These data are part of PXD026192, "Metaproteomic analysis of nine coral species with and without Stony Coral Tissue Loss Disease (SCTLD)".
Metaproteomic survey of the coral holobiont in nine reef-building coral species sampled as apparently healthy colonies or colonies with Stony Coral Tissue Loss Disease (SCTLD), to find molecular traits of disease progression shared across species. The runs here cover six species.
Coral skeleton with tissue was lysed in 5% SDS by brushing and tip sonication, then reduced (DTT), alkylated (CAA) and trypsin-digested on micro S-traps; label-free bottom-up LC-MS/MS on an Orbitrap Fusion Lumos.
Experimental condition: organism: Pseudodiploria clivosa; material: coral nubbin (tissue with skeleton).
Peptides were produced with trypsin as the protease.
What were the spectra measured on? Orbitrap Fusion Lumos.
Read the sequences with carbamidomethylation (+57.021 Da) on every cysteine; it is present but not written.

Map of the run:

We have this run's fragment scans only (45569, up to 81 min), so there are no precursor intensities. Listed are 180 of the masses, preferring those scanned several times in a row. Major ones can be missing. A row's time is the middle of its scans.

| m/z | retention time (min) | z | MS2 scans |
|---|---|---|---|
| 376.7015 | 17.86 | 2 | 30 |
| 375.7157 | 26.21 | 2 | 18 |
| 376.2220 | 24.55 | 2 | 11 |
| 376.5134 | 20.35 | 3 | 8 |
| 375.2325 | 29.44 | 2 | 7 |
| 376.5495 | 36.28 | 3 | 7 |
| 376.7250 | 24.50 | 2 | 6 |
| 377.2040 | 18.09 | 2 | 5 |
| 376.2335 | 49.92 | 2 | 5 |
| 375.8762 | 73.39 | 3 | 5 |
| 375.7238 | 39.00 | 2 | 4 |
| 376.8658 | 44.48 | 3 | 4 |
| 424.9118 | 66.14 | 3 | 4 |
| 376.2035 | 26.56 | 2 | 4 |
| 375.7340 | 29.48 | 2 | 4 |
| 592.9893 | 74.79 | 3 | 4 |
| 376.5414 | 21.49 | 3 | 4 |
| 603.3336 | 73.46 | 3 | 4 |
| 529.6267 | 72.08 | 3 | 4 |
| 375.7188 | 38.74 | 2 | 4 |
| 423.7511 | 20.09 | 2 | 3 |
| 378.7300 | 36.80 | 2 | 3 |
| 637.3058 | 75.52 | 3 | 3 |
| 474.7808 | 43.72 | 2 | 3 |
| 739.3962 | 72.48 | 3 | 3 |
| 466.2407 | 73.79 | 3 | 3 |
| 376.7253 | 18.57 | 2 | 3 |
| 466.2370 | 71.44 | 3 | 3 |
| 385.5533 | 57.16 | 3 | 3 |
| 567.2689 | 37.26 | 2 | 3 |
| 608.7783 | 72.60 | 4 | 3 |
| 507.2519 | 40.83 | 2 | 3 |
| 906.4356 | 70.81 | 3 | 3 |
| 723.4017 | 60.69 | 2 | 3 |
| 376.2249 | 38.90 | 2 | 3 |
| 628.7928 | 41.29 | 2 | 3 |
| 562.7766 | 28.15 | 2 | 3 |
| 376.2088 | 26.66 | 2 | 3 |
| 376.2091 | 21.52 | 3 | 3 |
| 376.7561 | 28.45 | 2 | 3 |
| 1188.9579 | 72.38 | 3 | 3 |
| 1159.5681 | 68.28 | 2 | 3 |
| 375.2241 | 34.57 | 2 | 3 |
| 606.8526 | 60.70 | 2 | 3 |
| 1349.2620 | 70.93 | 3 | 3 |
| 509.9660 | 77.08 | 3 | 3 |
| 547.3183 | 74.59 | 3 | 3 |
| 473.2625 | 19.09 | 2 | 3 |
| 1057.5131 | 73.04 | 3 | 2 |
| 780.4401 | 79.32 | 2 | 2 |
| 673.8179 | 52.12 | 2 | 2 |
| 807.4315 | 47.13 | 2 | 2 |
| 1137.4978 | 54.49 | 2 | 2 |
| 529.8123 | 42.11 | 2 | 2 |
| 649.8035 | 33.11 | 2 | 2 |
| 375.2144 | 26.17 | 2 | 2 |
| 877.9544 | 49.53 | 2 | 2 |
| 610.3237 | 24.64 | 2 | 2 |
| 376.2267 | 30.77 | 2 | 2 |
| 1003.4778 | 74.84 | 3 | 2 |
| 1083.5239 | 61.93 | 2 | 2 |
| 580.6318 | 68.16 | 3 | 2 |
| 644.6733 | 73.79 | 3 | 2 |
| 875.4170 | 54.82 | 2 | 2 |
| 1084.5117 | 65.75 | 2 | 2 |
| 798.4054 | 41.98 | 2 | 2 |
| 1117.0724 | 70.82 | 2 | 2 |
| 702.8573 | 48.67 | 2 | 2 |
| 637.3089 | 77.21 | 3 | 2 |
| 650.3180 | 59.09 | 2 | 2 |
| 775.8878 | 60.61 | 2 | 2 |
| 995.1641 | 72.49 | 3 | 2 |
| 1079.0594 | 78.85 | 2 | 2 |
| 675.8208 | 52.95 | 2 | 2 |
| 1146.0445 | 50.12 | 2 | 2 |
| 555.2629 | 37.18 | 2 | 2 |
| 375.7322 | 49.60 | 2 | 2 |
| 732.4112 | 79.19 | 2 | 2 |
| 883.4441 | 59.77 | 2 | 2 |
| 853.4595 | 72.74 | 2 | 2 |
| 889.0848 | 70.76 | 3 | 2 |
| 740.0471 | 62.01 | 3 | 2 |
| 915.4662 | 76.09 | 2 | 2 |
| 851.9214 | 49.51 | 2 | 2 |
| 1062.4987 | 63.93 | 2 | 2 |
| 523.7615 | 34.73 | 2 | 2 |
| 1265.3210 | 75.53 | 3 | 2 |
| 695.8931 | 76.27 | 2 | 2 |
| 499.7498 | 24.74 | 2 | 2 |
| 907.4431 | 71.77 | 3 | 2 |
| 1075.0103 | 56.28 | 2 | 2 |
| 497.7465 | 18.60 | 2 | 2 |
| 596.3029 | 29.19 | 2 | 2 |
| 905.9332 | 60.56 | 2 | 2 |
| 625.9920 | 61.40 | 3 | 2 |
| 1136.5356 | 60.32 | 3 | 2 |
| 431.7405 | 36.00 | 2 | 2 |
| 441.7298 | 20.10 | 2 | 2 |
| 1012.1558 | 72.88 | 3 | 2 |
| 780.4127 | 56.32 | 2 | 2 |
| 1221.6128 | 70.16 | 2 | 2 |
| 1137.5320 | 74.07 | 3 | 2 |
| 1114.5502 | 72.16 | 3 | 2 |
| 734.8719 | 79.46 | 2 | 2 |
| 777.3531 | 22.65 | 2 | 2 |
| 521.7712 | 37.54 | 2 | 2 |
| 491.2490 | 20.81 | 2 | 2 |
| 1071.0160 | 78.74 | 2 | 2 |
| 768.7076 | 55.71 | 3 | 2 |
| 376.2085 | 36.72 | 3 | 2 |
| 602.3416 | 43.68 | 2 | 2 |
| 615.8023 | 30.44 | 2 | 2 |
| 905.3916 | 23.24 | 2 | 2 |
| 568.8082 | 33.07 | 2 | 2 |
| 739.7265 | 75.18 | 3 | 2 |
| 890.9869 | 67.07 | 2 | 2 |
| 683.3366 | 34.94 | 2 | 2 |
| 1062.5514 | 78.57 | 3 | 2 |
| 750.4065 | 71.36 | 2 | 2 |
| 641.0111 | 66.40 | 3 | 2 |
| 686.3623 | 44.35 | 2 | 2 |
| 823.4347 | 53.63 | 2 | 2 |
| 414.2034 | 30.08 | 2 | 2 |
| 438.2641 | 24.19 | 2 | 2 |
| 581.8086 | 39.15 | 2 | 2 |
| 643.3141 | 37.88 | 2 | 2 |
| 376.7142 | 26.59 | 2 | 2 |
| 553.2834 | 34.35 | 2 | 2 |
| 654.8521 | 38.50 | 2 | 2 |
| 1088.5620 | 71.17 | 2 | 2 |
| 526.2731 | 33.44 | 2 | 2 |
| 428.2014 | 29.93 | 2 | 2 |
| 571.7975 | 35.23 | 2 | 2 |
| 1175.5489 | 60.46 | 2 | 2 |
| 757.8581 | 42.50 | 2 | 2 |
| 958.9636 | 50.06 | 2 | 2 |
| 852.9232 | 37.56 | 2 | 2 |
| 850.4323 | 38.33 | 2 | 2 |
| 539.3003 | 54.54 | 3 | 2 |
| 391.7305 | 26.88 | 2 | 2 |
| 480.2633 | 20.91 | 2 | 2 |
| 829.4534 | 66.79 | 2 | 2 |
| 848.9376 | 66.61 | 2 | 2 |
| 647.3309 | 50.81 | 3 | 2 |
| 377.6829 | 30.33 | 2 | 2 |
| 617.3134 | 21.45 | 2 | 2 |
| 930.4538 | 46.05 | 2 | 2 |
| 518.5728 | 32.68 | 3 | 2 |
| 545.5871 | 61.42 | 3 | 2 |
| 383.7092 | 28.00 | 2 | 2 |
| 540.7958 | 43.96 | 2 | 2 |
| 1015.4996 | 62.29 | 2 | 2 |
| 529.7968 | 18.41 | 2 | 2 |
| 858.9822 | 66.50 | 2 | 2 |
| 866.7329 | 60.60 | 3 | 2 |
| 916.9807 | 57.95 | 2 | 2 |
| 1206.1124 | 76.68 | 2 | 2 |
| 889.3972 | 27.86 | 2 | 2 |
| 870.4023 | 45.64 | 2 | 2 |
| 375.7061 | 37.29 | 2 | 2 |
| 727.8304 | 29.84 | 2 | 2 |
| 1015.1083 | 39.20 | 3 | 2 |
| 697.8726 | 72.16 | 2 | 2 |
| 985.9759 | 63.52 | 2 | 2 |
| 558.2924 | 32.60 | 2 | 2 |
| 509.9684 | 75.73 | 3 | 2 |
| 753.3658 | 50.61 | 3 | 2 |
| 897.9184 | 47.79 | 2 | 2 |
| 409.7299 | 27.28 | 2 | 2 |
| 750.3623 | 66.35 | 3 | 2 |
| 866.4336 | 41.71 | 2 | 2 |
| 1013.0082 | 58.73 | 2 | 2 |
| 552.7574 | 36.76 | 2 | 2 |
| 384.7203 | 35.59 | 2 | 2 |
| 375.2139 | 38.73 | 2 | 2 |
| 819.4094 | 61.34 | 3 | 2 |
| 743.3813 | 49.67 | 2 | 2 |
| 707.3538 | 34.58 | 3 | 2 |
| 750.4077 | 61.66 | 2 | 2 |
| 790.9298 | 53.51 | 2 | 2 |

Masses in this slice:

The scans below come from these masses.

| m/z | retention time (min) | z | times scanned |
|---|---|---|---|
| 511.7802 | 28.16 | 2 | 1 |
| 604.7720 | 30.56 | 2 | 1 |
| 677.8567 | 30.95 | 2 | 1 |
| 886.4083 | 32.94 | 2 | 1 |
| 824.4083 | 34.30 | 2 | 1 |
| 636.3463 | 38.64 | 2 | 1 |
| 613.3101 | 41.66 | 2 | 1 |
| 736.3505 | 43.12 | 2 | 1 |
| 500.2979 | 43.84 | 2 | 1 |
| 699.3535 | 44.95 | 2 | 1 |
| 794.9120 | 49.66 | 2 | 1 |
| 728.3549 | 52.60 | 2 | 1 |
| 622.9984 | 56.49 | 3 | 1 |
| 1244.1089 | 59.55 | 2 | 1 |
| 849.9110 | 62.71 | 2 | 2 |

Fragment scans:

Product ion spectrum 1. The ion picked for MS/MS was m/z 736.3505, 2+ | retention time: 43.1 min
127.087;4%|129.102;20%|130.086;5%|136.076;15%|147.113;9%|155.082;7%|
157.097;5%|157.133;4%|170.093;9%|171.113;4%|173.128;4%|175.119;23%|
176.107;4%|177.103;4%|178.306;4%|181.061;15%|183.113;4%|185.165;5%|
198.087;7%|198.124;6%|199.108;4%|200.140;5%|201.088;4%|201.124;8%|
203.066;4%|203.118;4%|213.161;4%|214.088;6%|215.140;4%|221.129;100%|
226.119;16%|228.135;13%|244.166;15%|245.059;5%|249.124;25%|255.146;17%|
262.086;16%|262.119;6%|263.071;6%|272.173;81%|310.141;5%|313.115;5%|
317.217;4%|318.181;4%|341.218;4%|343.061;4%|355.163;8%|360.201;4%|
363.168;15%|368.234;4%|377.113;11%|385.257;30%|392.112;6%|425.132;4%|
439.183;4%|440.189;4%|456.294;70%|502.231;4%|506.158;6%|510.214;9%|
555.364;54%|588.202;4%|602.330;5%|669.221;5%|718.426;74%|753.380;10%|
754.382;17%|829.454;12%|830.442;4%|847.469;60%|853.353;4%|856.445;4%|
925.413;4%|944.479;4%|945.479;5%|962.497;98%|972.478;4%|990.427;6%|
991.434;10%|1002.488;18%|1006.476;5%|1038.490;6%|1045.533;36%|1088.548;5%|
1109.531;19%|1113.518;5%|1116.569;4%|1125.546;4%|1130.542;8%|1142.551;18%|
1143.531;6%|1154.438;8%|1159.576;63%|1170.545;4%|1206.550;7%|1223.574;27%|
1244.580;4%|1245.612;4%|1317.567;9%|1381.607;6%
Proposed sequence: TFNM[Oxidation]DEYVAIPR 0.99
Assigned peaks: [(136.076, "Imm-Y"), (171.113, "internal-VA"), (175.119, "y1"), (221.129, "a2"), (249.124, "b2"), (255.146, "y2-NH3"), (262.086, "internal-NM[Oxidation]"), (262.119, "internal-FN"), (263.071, "internal-M[Oxidation]D"), (272.173, "y2"), (363.168, "b3"), (368.234, "y3-NH3"), (377.113, "internal-NM[Oxidation]D"), (385.257, "y3"), (392.112, "internal-M[Oxidation]DE"), (456.294, "y4"), (506.158, "internal-NM[Oxidation]DE"), (555.364, "y5"), (718.426, "y6"), (829.454, "y7-H2O"), (830.442, "y7-NH3"), (847.469, "y7"), (944.479, "y8-H2O"), (962.497, "y8"), (1045.533, "y9-CH4SO"), (1109.531, "y9"), (1159.576, "y10-CH4SO"), (1206.550, "y10-NH3"), (1223.574, "y10")]

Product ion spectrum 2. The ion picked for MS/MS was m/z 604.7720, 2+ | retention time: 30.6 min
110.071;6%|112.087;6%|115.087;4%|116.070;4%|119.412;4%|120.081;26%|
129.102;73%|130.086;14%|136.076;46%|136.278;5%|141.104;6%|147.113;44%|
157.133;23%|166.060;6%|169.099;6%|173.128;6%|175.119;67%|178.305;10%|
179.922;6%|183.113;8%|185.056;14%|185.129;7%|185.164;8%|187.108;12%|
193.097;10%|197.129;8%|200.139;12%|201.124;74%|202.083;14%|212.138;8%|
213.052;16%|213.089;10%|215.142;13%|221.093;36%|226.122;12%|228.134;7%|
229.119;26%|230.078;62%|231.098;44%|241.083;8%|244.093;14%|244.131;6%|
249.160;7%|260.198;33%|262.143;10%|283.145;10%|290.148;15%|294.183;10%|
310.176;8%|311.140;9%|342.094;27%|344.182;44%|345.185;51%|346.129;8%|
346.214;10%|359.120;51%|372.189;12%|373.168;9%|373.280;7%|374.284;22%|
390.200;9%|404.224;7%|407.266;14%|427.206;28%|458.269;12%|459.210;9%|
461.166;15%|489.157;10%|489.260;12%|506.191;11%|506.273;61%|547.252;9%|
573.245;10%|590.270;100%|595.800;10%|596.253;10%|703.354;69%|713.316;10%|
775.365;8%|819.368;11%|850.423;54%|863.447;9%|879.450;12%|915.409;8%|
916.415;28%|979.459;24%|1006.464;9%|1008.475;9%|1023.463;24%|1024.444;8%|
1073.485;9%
Proposed sequence: unidentified

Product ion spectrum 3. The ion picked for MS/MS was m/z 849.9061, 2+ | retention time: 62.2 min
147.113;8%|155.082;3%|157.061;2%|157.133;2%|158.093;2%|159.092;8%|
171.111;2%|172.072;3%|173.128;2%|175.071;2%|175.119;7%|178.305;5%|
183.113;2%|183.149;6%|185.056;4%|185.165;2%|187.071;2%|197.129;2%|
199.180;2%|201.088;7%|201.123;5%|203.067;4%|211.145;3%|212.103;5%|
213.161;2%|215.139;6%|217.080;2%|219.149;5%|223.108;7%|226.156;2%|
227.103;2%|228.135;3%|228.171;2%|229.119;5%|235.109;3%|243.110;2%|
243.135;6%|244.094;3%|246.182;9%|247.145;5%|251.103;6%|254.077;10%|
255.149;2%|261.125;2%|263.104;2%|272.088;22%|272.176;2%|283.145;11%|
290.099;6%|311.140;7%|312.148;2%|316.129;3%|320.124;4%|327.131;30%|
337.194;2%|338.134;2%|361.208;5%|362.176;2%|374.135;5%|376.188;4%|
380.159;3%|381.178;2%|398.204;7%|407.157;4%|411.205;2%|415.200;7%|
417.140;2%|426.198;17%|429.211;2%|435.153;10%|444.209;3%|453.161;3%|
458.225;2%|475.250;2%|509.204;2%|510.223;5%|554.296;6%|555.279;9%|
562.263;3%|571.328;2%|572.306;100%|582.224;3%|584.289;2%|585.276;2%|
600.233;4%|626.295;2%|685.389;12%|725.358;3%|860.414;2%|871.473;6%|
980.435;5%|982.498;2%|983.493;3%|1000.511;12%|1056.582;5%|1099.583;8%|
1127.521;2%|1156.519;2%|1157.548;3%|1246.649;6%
Proposed sequence: N[Deamidated]SSYFVEWIPNN[Deamidated]VK 0.98
Assigned peaks: [(147.113, "y1"), (159.092, "Imm-W"), (175.071, "a2"), (183.149, "internal-IP-CO"), (185.056, "b2-H2O"), (201.123, "internal-VE-CO"), (203.067, "b2"), (211.145, "internal-IP"), (212.103, "internal-PN"), (219.149, "internal-FV-CO"), (223.108, "internal-SY-CO"), (228.171, "y2-H2O"), (229.119, "internal-VE"), (246.182, "y2"), (247.145, "internal-FV"), (251.103, "internal-SY"), (272.088, "b3-H2O"), (283.145, "internal-YF-CO"), (290.099, "b3"), (311.140, "internal-YF"), (316.129, "internal-EW"), (320.124, "internal-SSY-H2O"), (327.131, "internal-PNN[Deamidated]"), (338.134, "internal-SSY"), (361.208, "y3"), (376.188, "internal-FVE"), (411.205, "internal-EWI-H2O"), (415.200, "internal-VEW"), (426.198, "internal-PNN[Deamidated]V"), (429.211, "internal-EWI"), (435.153, "b4-H2O"), (453.161, "b4"), (458.225, "y4-NH3"), (475.250, "y4"), (555.279, "y5-NH3"), (562.263, "internal-FVEW"), (572.306, "y5"), (582.224, "b5-H2O"), (600.233, "b5"), (685.389, "y6"), (871.473, "y7"), (982.498, "y8-H2O"), (983.493, "y8-NH3"), (1000.511, "y8"), (1099.583, "y9"), (1127.521, "b9"), (1246.649, "y10")]

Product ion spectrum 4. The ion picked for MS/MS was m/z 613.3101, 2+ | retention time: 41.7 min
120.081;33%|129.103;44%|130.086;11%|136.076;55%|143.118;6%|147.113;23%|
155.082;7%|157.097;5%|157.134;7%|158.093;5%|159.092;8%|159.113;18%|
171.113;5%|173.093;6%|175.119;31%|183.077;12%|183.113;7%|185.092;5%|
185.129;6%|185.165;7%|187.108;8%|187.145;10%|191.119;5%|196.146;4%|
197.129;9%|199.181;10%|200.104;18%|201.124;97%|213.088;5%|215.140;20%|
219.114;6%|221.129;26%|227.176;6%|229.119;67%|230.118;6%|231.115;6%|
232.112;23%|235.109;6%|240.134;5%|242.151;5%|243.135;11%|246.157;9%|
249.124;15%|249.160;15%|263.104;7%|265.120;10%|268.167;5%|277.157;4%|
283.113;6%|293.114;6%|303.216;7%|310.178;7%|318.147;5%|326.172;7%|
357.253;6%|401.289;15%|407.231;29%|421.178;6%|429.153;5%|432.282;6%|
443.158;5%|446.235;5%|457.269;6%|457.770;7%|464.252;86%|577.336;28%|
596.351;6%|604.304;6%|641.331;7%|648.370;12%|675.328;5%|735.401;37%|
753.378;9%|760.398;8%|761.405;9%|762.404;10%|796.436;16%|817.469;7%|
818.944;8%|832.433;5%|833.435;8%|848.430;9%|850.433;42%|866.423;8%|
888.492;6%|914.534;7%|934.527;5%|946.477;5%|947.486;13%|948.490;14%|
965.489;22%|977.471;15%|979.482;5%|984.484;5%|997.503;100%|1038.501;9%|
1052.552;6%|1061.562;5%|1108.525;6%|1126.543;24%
Proposed sequence: VQ[Deamidated]FN[Deamidated]SAIGPYK 0.99
Assigned peaks: [(120.081, "Imm-F"), (129.103, "y1-H2O"), (130.086, "y1-NH3"), (136.076, "Imm-Y"), (143.118, "internal-IG-CO"), (147.113, "y1"), (155.082, "internal-GP"), (157.134, "internal-AI-CO"), (171.113, "internal-IG"), (185.129, "internal-AI"), (201.124, "a2"), (229.119, "b2"), (235.109, "internal-FN[Deamidated]-CO"), (242.151, "internal-AIG"), (263.104, "internal-FN[Deamidated]"), (268.167, "internal-IGP"), (310.178, "y2"), (318.147, "internal-GPY"), (407.231, "y3"), (464.252, "y4"), (577.336, "y5"), (604.304, "parent-H2O^2+"), (648.370, "y6"), (735.401, "y7"), (850.433, "y8"), (997.503, "y9"), (1108.525, "y10-H2O"), (1126.543, "y10")]

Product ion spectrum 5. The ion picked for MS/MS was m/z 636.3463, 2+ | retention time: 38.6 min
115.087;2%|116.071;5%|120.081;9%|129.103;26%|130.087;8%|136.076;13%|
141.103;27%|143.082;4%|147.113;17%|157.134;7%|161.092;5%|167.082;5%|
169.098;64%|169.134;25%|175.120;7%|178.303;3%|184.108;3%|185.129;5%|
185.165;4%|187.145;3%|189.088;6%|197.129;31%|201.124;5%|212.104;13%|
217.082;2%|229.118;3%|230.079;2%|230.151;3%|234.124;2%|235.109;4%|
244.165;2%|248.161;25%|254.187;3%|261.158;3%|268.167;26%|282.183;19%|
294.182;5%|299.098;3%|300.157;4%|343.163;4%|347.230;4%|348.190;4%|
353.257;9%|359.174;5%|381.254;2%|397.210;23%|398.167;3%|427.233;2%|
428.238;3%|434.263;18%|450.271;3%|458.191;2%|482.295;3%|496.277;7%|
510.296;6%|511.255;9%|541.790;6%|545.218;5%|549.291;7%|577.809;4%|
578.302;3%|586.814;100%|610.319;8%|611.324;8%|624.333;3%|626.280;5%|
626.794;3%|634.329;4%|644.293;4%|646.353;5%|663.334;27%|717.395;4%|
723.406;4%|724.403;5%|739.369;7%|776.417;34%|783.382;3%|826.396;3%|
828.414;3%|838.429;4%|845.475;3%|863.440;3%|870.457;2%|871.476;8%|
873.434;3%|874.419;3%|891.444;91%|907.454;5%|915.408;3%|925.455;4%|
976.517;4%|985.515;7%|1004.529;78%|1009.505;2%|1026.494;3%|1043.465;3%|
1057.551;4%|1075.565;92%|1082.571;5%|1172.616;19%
Proposed sequence: IPAIN[Deamidated]VNDSVTK 0.45 / LPAIN[Deamidated]VNDSVTK 0.45
Mass alone cannot separate the I and L versions.
Assigned peaks for the first candidate: [(129.103, "y1-H2O"), (130.087, "y1-NH3"), (147.113, "y1"), (230.151, "y2-H2O"), (248.161, "y2"), (254.187, "a3"), (282.183, "b3"), (347.230, "y3"), (434.263, "y4"), (510.296, "b5"), (549.291, "y5"), (663.334, "y6"), (723.406, "b7"), (838.429, "b8"), (907.454, "b9-H2O")]

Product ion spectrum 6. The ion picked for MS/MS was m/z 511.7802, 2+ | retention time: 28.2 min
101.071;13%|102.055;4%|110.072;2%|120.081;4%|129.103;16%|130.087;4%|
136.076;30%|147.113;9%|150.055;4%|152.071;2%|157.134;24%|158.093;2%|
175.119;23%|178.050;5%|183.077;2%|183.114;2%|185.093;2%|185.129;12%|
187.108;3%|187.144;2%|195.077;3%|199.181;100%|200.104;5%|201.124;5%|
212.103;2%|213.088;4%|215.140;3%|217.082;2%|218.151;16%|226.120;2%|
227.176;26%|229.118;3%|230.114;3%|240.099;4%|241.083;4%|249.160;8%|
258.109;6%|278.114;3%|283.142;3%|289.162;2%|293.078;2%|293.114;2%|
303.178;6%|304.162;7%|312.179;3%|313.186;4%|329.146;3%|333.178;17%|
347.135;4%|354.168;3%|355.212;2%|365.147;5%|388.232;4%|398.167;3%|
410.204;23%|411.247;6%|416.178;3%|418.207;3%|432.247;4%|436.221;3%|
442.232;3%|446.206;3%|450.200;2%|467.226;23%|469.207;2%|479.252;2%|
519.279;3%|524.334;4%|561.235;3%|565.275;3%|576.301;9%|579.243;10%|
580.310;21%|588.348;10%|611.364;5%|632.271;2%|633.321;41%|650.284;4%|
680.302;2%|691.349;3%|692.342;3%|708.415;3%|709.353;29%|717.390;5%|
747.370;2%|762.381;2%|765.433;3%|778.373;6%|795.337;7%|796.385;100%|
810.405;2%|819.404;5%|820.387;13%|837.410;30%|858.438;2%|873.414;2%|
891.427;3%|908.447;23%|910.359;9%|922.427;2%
Proposed sequence: IIYGGSVN[Deamidated]AK 0.99
Assigned peaks: [(129.103, "y1-H2O"), (130.087, "y1-NH3"), (136.076, "Imm-Y"), (147.113, "y1"), (187.108, "internal-SV"), (199.181, "a2"), (201.124, "y2-NH3"), (218.151, "y2"), (227.176, "b2"), (278.114, "internal-YGG"), (333.178, "y3"), (365.147, "internal-YGGS"), (432.247, "y4"), (519.279, "y5"), (576.301, "y6"), (633.321, "y7"), (778.373, "y8-H2O"), (796.385, "y8"), (858.438, "b9-H2O")]

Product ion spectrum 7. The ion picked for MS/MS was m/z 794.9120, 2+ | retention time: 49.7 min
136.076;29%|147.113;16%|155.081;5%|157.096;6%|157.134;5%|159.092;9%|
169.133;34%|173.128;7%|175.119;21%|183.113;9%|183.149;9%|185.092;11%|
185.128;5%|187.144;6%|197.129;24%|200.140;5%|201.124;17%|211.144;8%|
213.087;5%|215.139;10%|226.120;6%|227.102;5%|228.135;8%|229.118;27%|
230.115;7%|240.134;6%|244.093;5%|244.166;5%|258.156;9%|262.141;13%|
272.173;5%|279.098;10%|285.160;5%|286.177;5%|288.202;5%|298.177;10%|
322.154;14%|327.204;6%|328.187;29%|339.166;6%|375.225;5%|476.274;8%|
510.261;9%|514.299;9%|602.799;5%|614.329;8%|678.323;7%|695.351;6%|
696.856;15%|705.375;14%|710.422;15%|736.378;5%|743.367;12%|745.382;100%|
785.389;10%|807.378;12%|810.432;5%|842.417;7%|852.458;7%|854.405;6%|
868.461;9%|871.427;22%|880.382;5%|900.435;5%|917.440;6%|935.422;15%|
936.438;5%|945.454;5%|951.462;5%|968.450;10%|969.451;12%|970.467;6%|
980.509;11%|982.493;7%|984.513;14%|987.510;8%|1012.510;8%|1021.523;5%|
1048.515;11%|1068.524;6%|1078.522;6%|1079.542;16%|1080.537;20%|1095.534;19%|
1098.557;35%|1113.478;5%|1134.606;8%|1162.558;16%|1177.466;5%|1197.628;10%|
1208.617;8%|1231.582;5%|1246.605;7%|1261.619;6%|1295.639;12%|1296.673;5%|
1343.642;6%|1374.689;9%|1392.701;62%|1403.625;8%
Proposed sequence: LDVVNLQEQLDM[Oxidation]R 0.90
Assigned peaks: [(175.119, "y1"), (201.124, "a2"), (229.118, "b2"), (258.156, "y2-CH4SO"), (322.154, "y2"), (328.187, "b3"), (614.329, "y5-CH4SO"), (678.323, "y5"), (743.367, "y6-CH4SO"), (871.427, "y7-CH4SO"), (935.422, "y7"), (984.513, "y8-CH4SO"), (1021.523, "b9-H2O"), (1048.515, "y8"), (1098.557, "y9-CH4SO"), (1134.606, "b10-H2O"), (1162.558, "y9"), (1197.628, "y10-CH4SO"), (1261.619, "y10")]

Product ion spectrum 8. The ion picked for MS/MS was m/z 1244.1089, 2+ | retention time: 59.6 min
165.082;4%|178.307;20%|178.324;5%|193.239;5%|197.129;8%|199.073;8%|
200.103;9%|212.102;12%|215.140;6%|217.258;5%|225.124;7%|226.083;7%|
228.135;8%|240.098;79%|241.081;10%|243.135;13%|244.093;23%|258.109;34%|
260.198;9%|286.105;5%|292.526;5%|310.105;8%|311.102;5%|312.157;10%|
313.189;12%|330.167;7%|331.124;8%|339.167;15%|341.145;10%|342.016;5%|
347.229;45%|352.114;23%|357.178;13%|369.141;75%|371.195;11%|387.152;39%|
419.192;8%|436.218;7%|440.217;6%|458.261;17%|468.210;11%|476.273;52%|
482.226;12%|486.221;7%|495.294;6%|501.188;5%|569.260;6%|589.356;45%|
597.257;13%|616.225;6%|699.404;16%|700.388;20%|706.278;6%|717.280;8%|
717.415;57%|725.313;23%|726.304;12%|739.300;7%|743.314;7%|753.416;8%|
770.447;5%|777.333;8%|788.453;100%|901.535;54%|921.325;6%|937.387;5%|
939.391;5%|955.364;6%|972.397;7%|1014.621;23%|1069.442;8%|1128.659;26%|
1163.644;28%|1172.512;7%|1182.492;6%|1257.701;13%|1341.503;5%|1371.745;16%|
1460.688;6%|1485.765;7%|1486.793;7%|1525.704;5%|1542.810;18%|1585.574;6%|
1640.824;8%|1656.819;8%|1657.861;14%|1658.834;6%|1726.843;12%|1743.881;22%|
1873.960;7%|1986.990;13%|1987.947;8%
Proposed sequence: no reliable match

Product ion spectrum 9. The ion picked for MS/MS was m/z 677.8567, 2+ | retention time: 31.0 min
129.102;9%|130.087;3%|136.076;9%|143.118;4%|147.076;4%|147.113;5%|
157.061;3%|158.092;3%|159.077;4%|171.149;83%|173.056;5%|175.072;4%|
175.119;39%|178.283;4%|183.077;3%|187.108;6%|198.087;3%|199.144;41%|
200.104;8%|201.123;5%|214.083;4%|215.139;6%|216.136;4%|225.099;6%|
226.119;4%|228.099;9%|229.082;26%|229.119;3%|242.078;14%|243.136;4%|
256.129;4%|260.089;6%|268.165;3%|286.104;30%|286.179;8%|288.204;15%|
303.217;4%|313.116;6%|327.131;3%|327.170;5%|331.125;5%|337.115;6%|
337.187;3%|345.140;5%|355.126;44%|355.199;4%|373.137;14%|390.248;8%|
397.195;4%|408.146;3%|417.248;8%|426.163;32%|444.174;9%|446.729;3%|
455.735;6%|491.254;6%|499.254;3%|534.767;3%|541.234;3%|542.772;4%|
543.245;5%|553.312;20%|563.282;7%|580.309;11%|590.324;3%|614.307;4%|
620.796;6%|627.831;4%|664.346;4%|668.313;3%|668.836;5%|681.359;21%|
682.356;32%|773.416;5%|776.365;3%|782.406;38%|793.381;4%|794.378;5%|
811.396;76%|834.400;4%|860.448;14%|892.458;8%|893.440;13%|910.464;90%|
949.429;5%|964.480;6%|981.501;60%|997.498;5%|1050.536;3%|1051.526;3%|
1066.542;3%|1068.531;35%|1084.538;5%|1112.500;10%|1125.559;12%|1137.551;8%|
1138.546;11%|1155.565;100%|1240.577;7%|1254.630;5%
Proposed sequence: VVASSKDSYELR with an M+1 precursor 0.99
Assigned peaks: [(136.076, "Imm-Y"), (158.092, "y1-NH3"), (171.149, "a2"), (175.119, "y1"), (199.144, "b2"), (288.204, "y2"), (417.248, "y3"), (446.729, "y7-H2O^2+"), (455.735, "y7^2+"), (499.254, "y8^2+"), (542.772, "y9^2+"), (563.282, "y4-NH3"), (580.309, "y4"), (627.831, "y11^2+"), (668.836, "parent-NH3^2+"), (892.458, "y7-H2O"), (893.440, "y7-NH3"), (910.464, "y7"), (997.498, "y8"), (1084.538, "y9"), (1137.551, "y10-H2O"), (1138.546, "y10-NH3"), (1155.565, "y10"), (1254.630, "y11")]

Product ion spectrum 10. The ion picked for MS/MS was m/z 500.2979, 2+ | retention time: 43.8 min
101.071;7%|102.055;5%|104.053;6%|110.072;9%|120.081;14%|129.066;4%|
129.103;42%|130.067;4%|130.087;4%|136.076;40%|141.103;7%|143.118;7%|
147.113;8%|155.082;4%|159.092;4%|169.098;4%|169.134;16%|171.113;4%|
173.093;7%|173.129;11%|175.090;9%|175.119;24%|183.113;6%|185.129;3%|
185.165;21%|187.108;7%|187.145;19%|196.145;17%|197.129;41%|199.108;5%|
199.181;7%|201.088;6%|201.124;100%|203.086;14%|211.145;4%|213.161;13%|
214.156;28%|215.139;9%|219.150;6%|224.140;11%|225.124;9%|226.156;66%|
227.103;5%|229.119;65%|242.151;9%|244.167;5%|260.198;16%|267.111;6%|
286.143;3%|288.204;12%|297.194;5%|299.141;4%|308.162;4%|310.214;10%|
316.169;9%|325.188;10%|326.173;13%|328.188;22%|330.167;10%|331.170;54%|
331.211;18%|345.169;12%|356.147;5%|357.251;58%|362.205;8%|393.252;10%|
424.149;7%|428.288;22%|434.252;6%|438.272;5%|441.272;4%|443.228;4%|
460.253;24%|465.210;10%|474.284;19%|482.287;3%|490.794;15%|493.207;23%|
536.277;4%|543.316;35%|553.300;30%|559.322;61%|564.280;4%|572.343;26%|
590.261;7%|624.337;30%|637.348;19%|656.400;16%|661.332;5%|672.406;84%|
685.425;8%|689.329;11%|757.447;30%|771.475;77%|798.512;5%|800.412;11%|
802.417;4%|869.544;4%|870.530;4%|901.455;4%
Proposed sequence: N[Deamidated]IVLVEGVR 0.98
Assigned peaks: [(102.055, "Imm-E"), (175.119, "y1"), (201.124, "a2"), (229.119, "b2"), (286.143, "internal-VEG"), (328.188, "b3"), (331.211, "y3"), (441.272, "b4"), (443.228, "y4-NH3"), (460.253, "y4"), (559.322, "y5"), (672.406, "y6"), (771.475, "y7")]

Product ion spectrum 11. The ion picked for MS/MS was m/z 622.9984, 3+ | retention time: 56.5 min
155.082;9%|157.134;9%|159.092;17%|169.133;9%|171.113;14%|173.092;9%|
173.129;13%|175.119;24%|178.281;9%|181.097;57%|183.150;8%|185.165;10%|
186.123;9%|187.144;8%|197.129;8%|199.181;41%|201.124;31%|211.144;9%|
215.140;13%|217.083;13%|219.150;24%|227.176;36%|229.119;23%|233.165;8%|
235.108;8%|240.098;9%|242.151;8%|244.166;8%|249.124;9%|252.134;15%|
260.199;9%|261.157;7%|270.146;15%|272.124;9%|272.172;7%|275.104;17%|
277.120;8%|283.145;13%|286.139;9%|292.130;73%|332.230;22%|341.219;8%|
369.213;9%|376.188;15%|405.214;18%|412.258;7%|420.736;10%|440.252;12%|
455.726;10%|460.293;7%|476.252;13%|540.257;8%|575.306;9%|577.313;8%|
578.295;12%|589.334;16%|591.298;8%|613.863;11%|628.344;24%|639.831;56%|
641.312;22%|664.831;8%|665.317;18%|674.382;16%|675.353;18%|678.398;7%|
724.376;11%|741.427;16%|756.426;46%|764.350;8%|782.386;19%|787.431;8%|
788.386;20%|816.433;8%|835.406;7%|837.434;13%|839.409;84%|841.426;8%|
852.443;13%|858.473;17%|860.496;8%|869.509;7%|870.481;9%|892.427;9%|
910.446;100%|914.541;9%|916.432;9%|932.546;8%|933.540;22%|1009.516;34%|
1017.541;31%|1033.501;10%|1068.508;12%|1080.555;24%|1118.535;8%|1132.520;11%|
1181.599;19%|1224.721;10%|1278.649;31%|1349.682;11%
Proposed sequence: YQILAPTAVAGGFMDGKK 0.99
Assigned peaks: [(242.151, "internal-AVA"), (252.134, "internal-APT-H2O"), (270.146, "internal-APT"), (275.104, "b2-NH3"), (292.130, "b2"), (332.230, "y3"), (369.213, "internal-PTAV"), (405.214, "b3"), (440.252, "internal-PTAVA"), (455.726, "y9^2+"), (578.295, "y5"), (589.334, "b5"), (591.298, "y12^2+"), (639.831, "y13^2+"), (675.353, "y14^2+"), (782.386, "y7"), (787.431, "b7"), (839.409, "y8"), (858.473, "b8"), (892.427, "y9-H2O"), (910.446, "y9"), (1009.516, "y10"), (1080.555, "y11"), (1181.599, "y12"), (1278.649, "y13"), (1349.682, "y14")]

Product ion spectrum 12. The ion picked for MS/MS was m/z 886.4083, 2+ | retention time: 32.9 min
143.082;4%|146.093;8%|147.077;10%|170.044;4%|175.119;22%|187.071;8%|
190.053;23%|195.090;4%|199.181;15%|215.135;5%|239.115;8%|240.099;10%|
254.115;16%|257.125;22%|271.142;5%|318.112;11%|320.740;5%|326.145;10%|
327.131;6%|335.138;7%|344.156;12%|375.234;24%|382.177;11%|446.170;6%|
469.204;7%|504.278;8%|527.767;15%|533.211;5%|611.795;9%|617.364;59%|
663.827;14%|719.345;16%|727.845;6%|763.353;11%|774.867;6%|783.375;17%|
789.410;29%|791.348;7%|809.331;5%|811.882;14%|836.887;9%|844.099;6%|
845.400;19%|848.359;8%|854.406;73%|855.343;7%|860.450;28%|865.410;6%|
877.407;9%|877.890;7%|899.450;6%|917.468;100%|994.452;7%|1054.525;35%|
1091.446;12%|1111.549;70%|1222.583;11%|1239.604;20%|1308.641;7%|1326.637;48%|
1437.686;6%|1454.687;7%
Proposed sequence: MQQN[Deamidated]QSHGAGDIESLR 0.45 / MQ[Deamidated]QNQSHGAGDIESLR 0.20 / MQQNQ[Deamidated]SHGAGDIESLR 0.15 / MQQ[Deamidated]NQSHGAGDIESLR 0.10
Assigned peaks for the first candidate: [(175.119, "y1"), (375.234, "y3"), (504.278, "y4"), (527.767, "y10^2+"), (617.364, "y5"), (789.410, "y7"), (811.882, "y15-H2O^2+"), (855.343, "b7"), (860.450, "y8"), (877.407, "parent-H2O^2+"), (877.890, "parent-NH3^2+"), (899.450, "y9-H2O"), (917.468, "y9"), (1054.525, "y10")]

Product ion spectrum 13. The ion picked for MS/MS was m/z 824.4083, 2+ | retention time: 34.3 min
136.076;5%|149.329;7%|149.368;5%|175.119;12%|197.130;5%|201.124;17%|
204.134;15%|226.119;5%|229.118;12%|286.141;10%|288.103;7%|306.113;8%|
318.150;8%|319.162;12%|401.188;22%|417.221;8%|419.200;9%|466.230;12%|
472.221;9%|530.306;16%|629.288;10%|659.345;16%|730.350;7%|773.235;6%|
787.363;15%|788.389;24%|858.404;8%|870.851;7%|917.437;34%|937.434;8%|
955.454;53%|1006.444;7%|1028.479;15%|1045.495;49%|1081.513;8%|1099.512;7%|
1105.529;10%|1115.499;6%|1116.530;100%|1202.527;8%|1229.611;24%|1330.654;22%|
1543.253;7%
Proposed sequence: IGM[Oxidation]TLAQEEELQNR 0.99
Assigned peaks: [(175.119, "y1"), (288.103, "internal-GM[Oxidation]T-H2O"), (306.113, "internal-GM[Oxidation]T"), (318.150, "b3"), (401.188, "b4-H2O"), (417.221, "y3"), (419.200, "b4"), (530.306, "y4"), (659.345, "y5"), (730.350, "y12-H2O^2+"), (788.389, "y6"), (917.437, "y7"), (1028.479, "y8-NH3"), (1045.495, "y8"), (1099.512, "y9-NH3"), (1116.530, "y9"), (1229.611, "y10"), (1330.654, "y11")]

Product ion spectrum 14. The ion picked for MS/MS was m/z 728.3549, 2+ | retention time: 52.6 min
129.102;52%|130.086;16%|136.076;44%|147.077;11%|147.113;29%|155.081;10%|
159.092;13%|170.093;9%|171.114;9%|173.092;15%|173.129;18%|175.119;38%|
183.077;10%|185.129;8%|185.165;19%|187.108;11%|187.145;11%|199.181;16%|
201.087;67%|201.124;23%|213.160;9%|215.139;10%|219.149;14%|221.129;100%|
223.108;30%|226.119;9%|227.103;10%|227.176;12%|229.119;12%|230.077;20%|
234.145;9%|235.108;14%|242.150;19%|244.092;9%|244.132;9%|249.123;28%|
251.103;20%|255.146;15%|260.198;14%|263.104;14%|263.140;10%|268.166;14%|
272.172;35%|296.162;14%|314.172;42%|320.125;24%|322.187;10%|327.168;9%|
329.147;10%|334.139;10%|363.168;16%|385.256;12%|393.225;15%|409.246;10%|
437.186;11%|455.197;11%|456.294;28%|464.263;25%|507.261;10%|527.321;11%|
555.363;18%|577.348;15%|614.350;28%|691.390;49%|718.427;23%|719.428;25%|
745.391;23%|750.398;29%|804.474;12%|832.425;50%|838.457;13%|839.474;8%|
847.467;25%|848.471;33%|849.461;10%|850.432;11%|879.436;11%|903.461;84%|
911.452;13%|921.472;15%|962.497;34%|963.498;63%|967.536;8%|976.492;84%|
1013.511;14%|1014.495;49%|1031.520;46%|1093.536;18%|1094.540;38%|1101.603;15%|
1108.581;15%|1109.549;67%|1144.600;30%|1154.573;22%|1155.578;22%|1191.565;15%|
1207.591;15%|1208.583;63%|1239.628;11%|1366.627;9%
Compared with scan 1, the neutral mass is about 15.99 Da lighter. Recurring here: that scan's y1, y2, y3, y4, y5, y6, y7 and y8. Shifted by that mass: that scan's y9 to 1093.536, y10 to 1207.591.
Proposed sequence: TFNMDEYVAIPR 0.99
Assigned peaks: [(136.076, "Imm-Y"), (175.119, "y1"), (221.129, "a2"), (249.123, "b2"), (255.146, "y2-NH3"), (272.172, "y2"), (363.168, "b3"), (385.256, "y3"), (456.294, "y4"), (555.363, "y5"), (718.427, "y6"), (847.467, "y7"), (962.497, "y8"), (1093.536, "y9"), (1207.591, "y10")]

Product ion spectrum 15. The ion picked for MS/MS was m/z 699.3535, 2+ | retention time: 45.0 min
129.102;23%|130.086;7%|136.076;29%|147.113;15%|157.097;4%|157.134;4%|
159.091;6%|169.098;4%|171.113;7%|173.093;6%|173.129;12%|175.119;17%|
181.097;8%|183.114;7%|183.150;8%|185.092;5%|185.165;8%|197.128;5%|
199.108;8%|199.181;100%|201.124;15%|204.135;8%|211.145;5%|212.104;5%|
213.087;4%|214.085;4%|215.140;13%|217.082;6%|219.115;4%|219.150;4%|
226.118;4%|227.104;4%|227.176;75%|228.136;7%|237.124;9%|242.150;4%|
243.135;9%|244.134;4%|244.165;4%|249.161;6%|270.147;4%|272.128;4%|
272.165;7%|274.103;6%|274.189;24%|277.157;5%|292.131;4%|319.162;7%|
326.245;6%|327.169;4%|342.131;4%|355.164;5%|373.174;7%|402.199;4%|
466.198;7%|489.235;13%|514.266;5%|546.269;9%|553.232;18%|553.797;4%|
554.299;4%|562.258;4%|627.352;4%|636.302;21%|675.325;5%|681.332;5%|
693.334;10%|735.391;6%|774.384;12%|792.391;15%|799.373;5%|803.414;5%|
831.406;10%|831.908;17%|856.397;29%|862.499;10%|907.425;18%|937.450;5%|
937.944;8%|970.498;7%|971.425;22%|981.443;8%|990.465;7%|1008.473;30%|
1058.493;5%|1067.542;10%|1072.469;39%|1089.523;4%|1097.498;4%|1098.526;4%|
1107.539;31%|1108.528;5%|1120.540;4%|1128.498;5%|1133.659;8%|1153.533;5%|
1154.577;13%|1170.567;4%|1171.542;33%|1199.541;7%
Proposed sequence: LIVTDGVFSM[Oxidation]DGK 0.99
Assigned peaks: [(129.102, "y1-H2O"), (130.086, "y1-NH3"), (147.113, "y1"), (199.181, "a2"), (204.135, "y2"), (227.176, "b2"), (274.103, "internal-TDG"), (319.162, "y3"), (326.245, "b3"), (373.174, "internal-VTDG"), (402.199, "y4-CH4SO"), (466.198, "y4"), (489.235, "y5-CH4SO"), (553.232, "y5"), (636.302, "y6-CH4SO"), (792.391, "y8-CH4SO"), (799.373, "y7"), (856.397, "y8"), (907.425, "y9-CH4SO"), (971.425, "y9"), (1008.473, "y10-CH4SO"), (1072.469, "y10"), (1107.539, "y11-CH4SO"), (1153.533, "y11-H2O"), (1171.542, "y11")]

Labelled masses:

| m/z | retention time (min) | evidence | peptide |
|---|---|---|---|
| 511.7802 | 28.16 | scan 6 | IIYGGSVN[Deamidated]AK |
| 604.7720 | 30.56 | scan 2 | unknown |
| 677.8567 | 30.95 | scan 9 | VVASSKDSYELR with an M+1 precursor |
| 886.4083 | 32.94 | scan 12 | MQQN[Deamidated]QSHGAGDIESLR (uncertain) |
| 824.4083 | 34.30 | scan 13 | IGM[Oxidation]TLAQEEELQNR |
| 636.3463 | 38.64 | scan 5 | IPAIN[Deamidated]VNDSVTK (I or L uncertain) |
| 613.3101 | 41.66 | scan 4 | VQ[Deamidated]FN[Deamidated]SAIGPYK |
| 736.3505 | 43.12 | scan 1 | TFNM[Oxidation]DEYVAIPR |
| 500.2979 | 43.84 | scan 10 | N[Deamidated]IVLVEGVR |
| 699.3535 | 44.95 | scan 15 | LIVTDGVFSM[Oxidation]DGK |
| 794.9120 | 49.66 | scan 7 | LDVVNLQEQLDM[Oxidation]R |
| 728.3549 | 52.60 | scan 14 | TFNMDEYVAIPR |
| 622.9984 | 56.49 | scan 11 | YQILAPTAVAGGFMDGKK |
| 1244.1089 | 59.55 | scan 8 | unknown |
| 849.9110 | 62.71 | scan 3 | N[Deamidated]SSYFVEWIPNN[Deamidated]VK |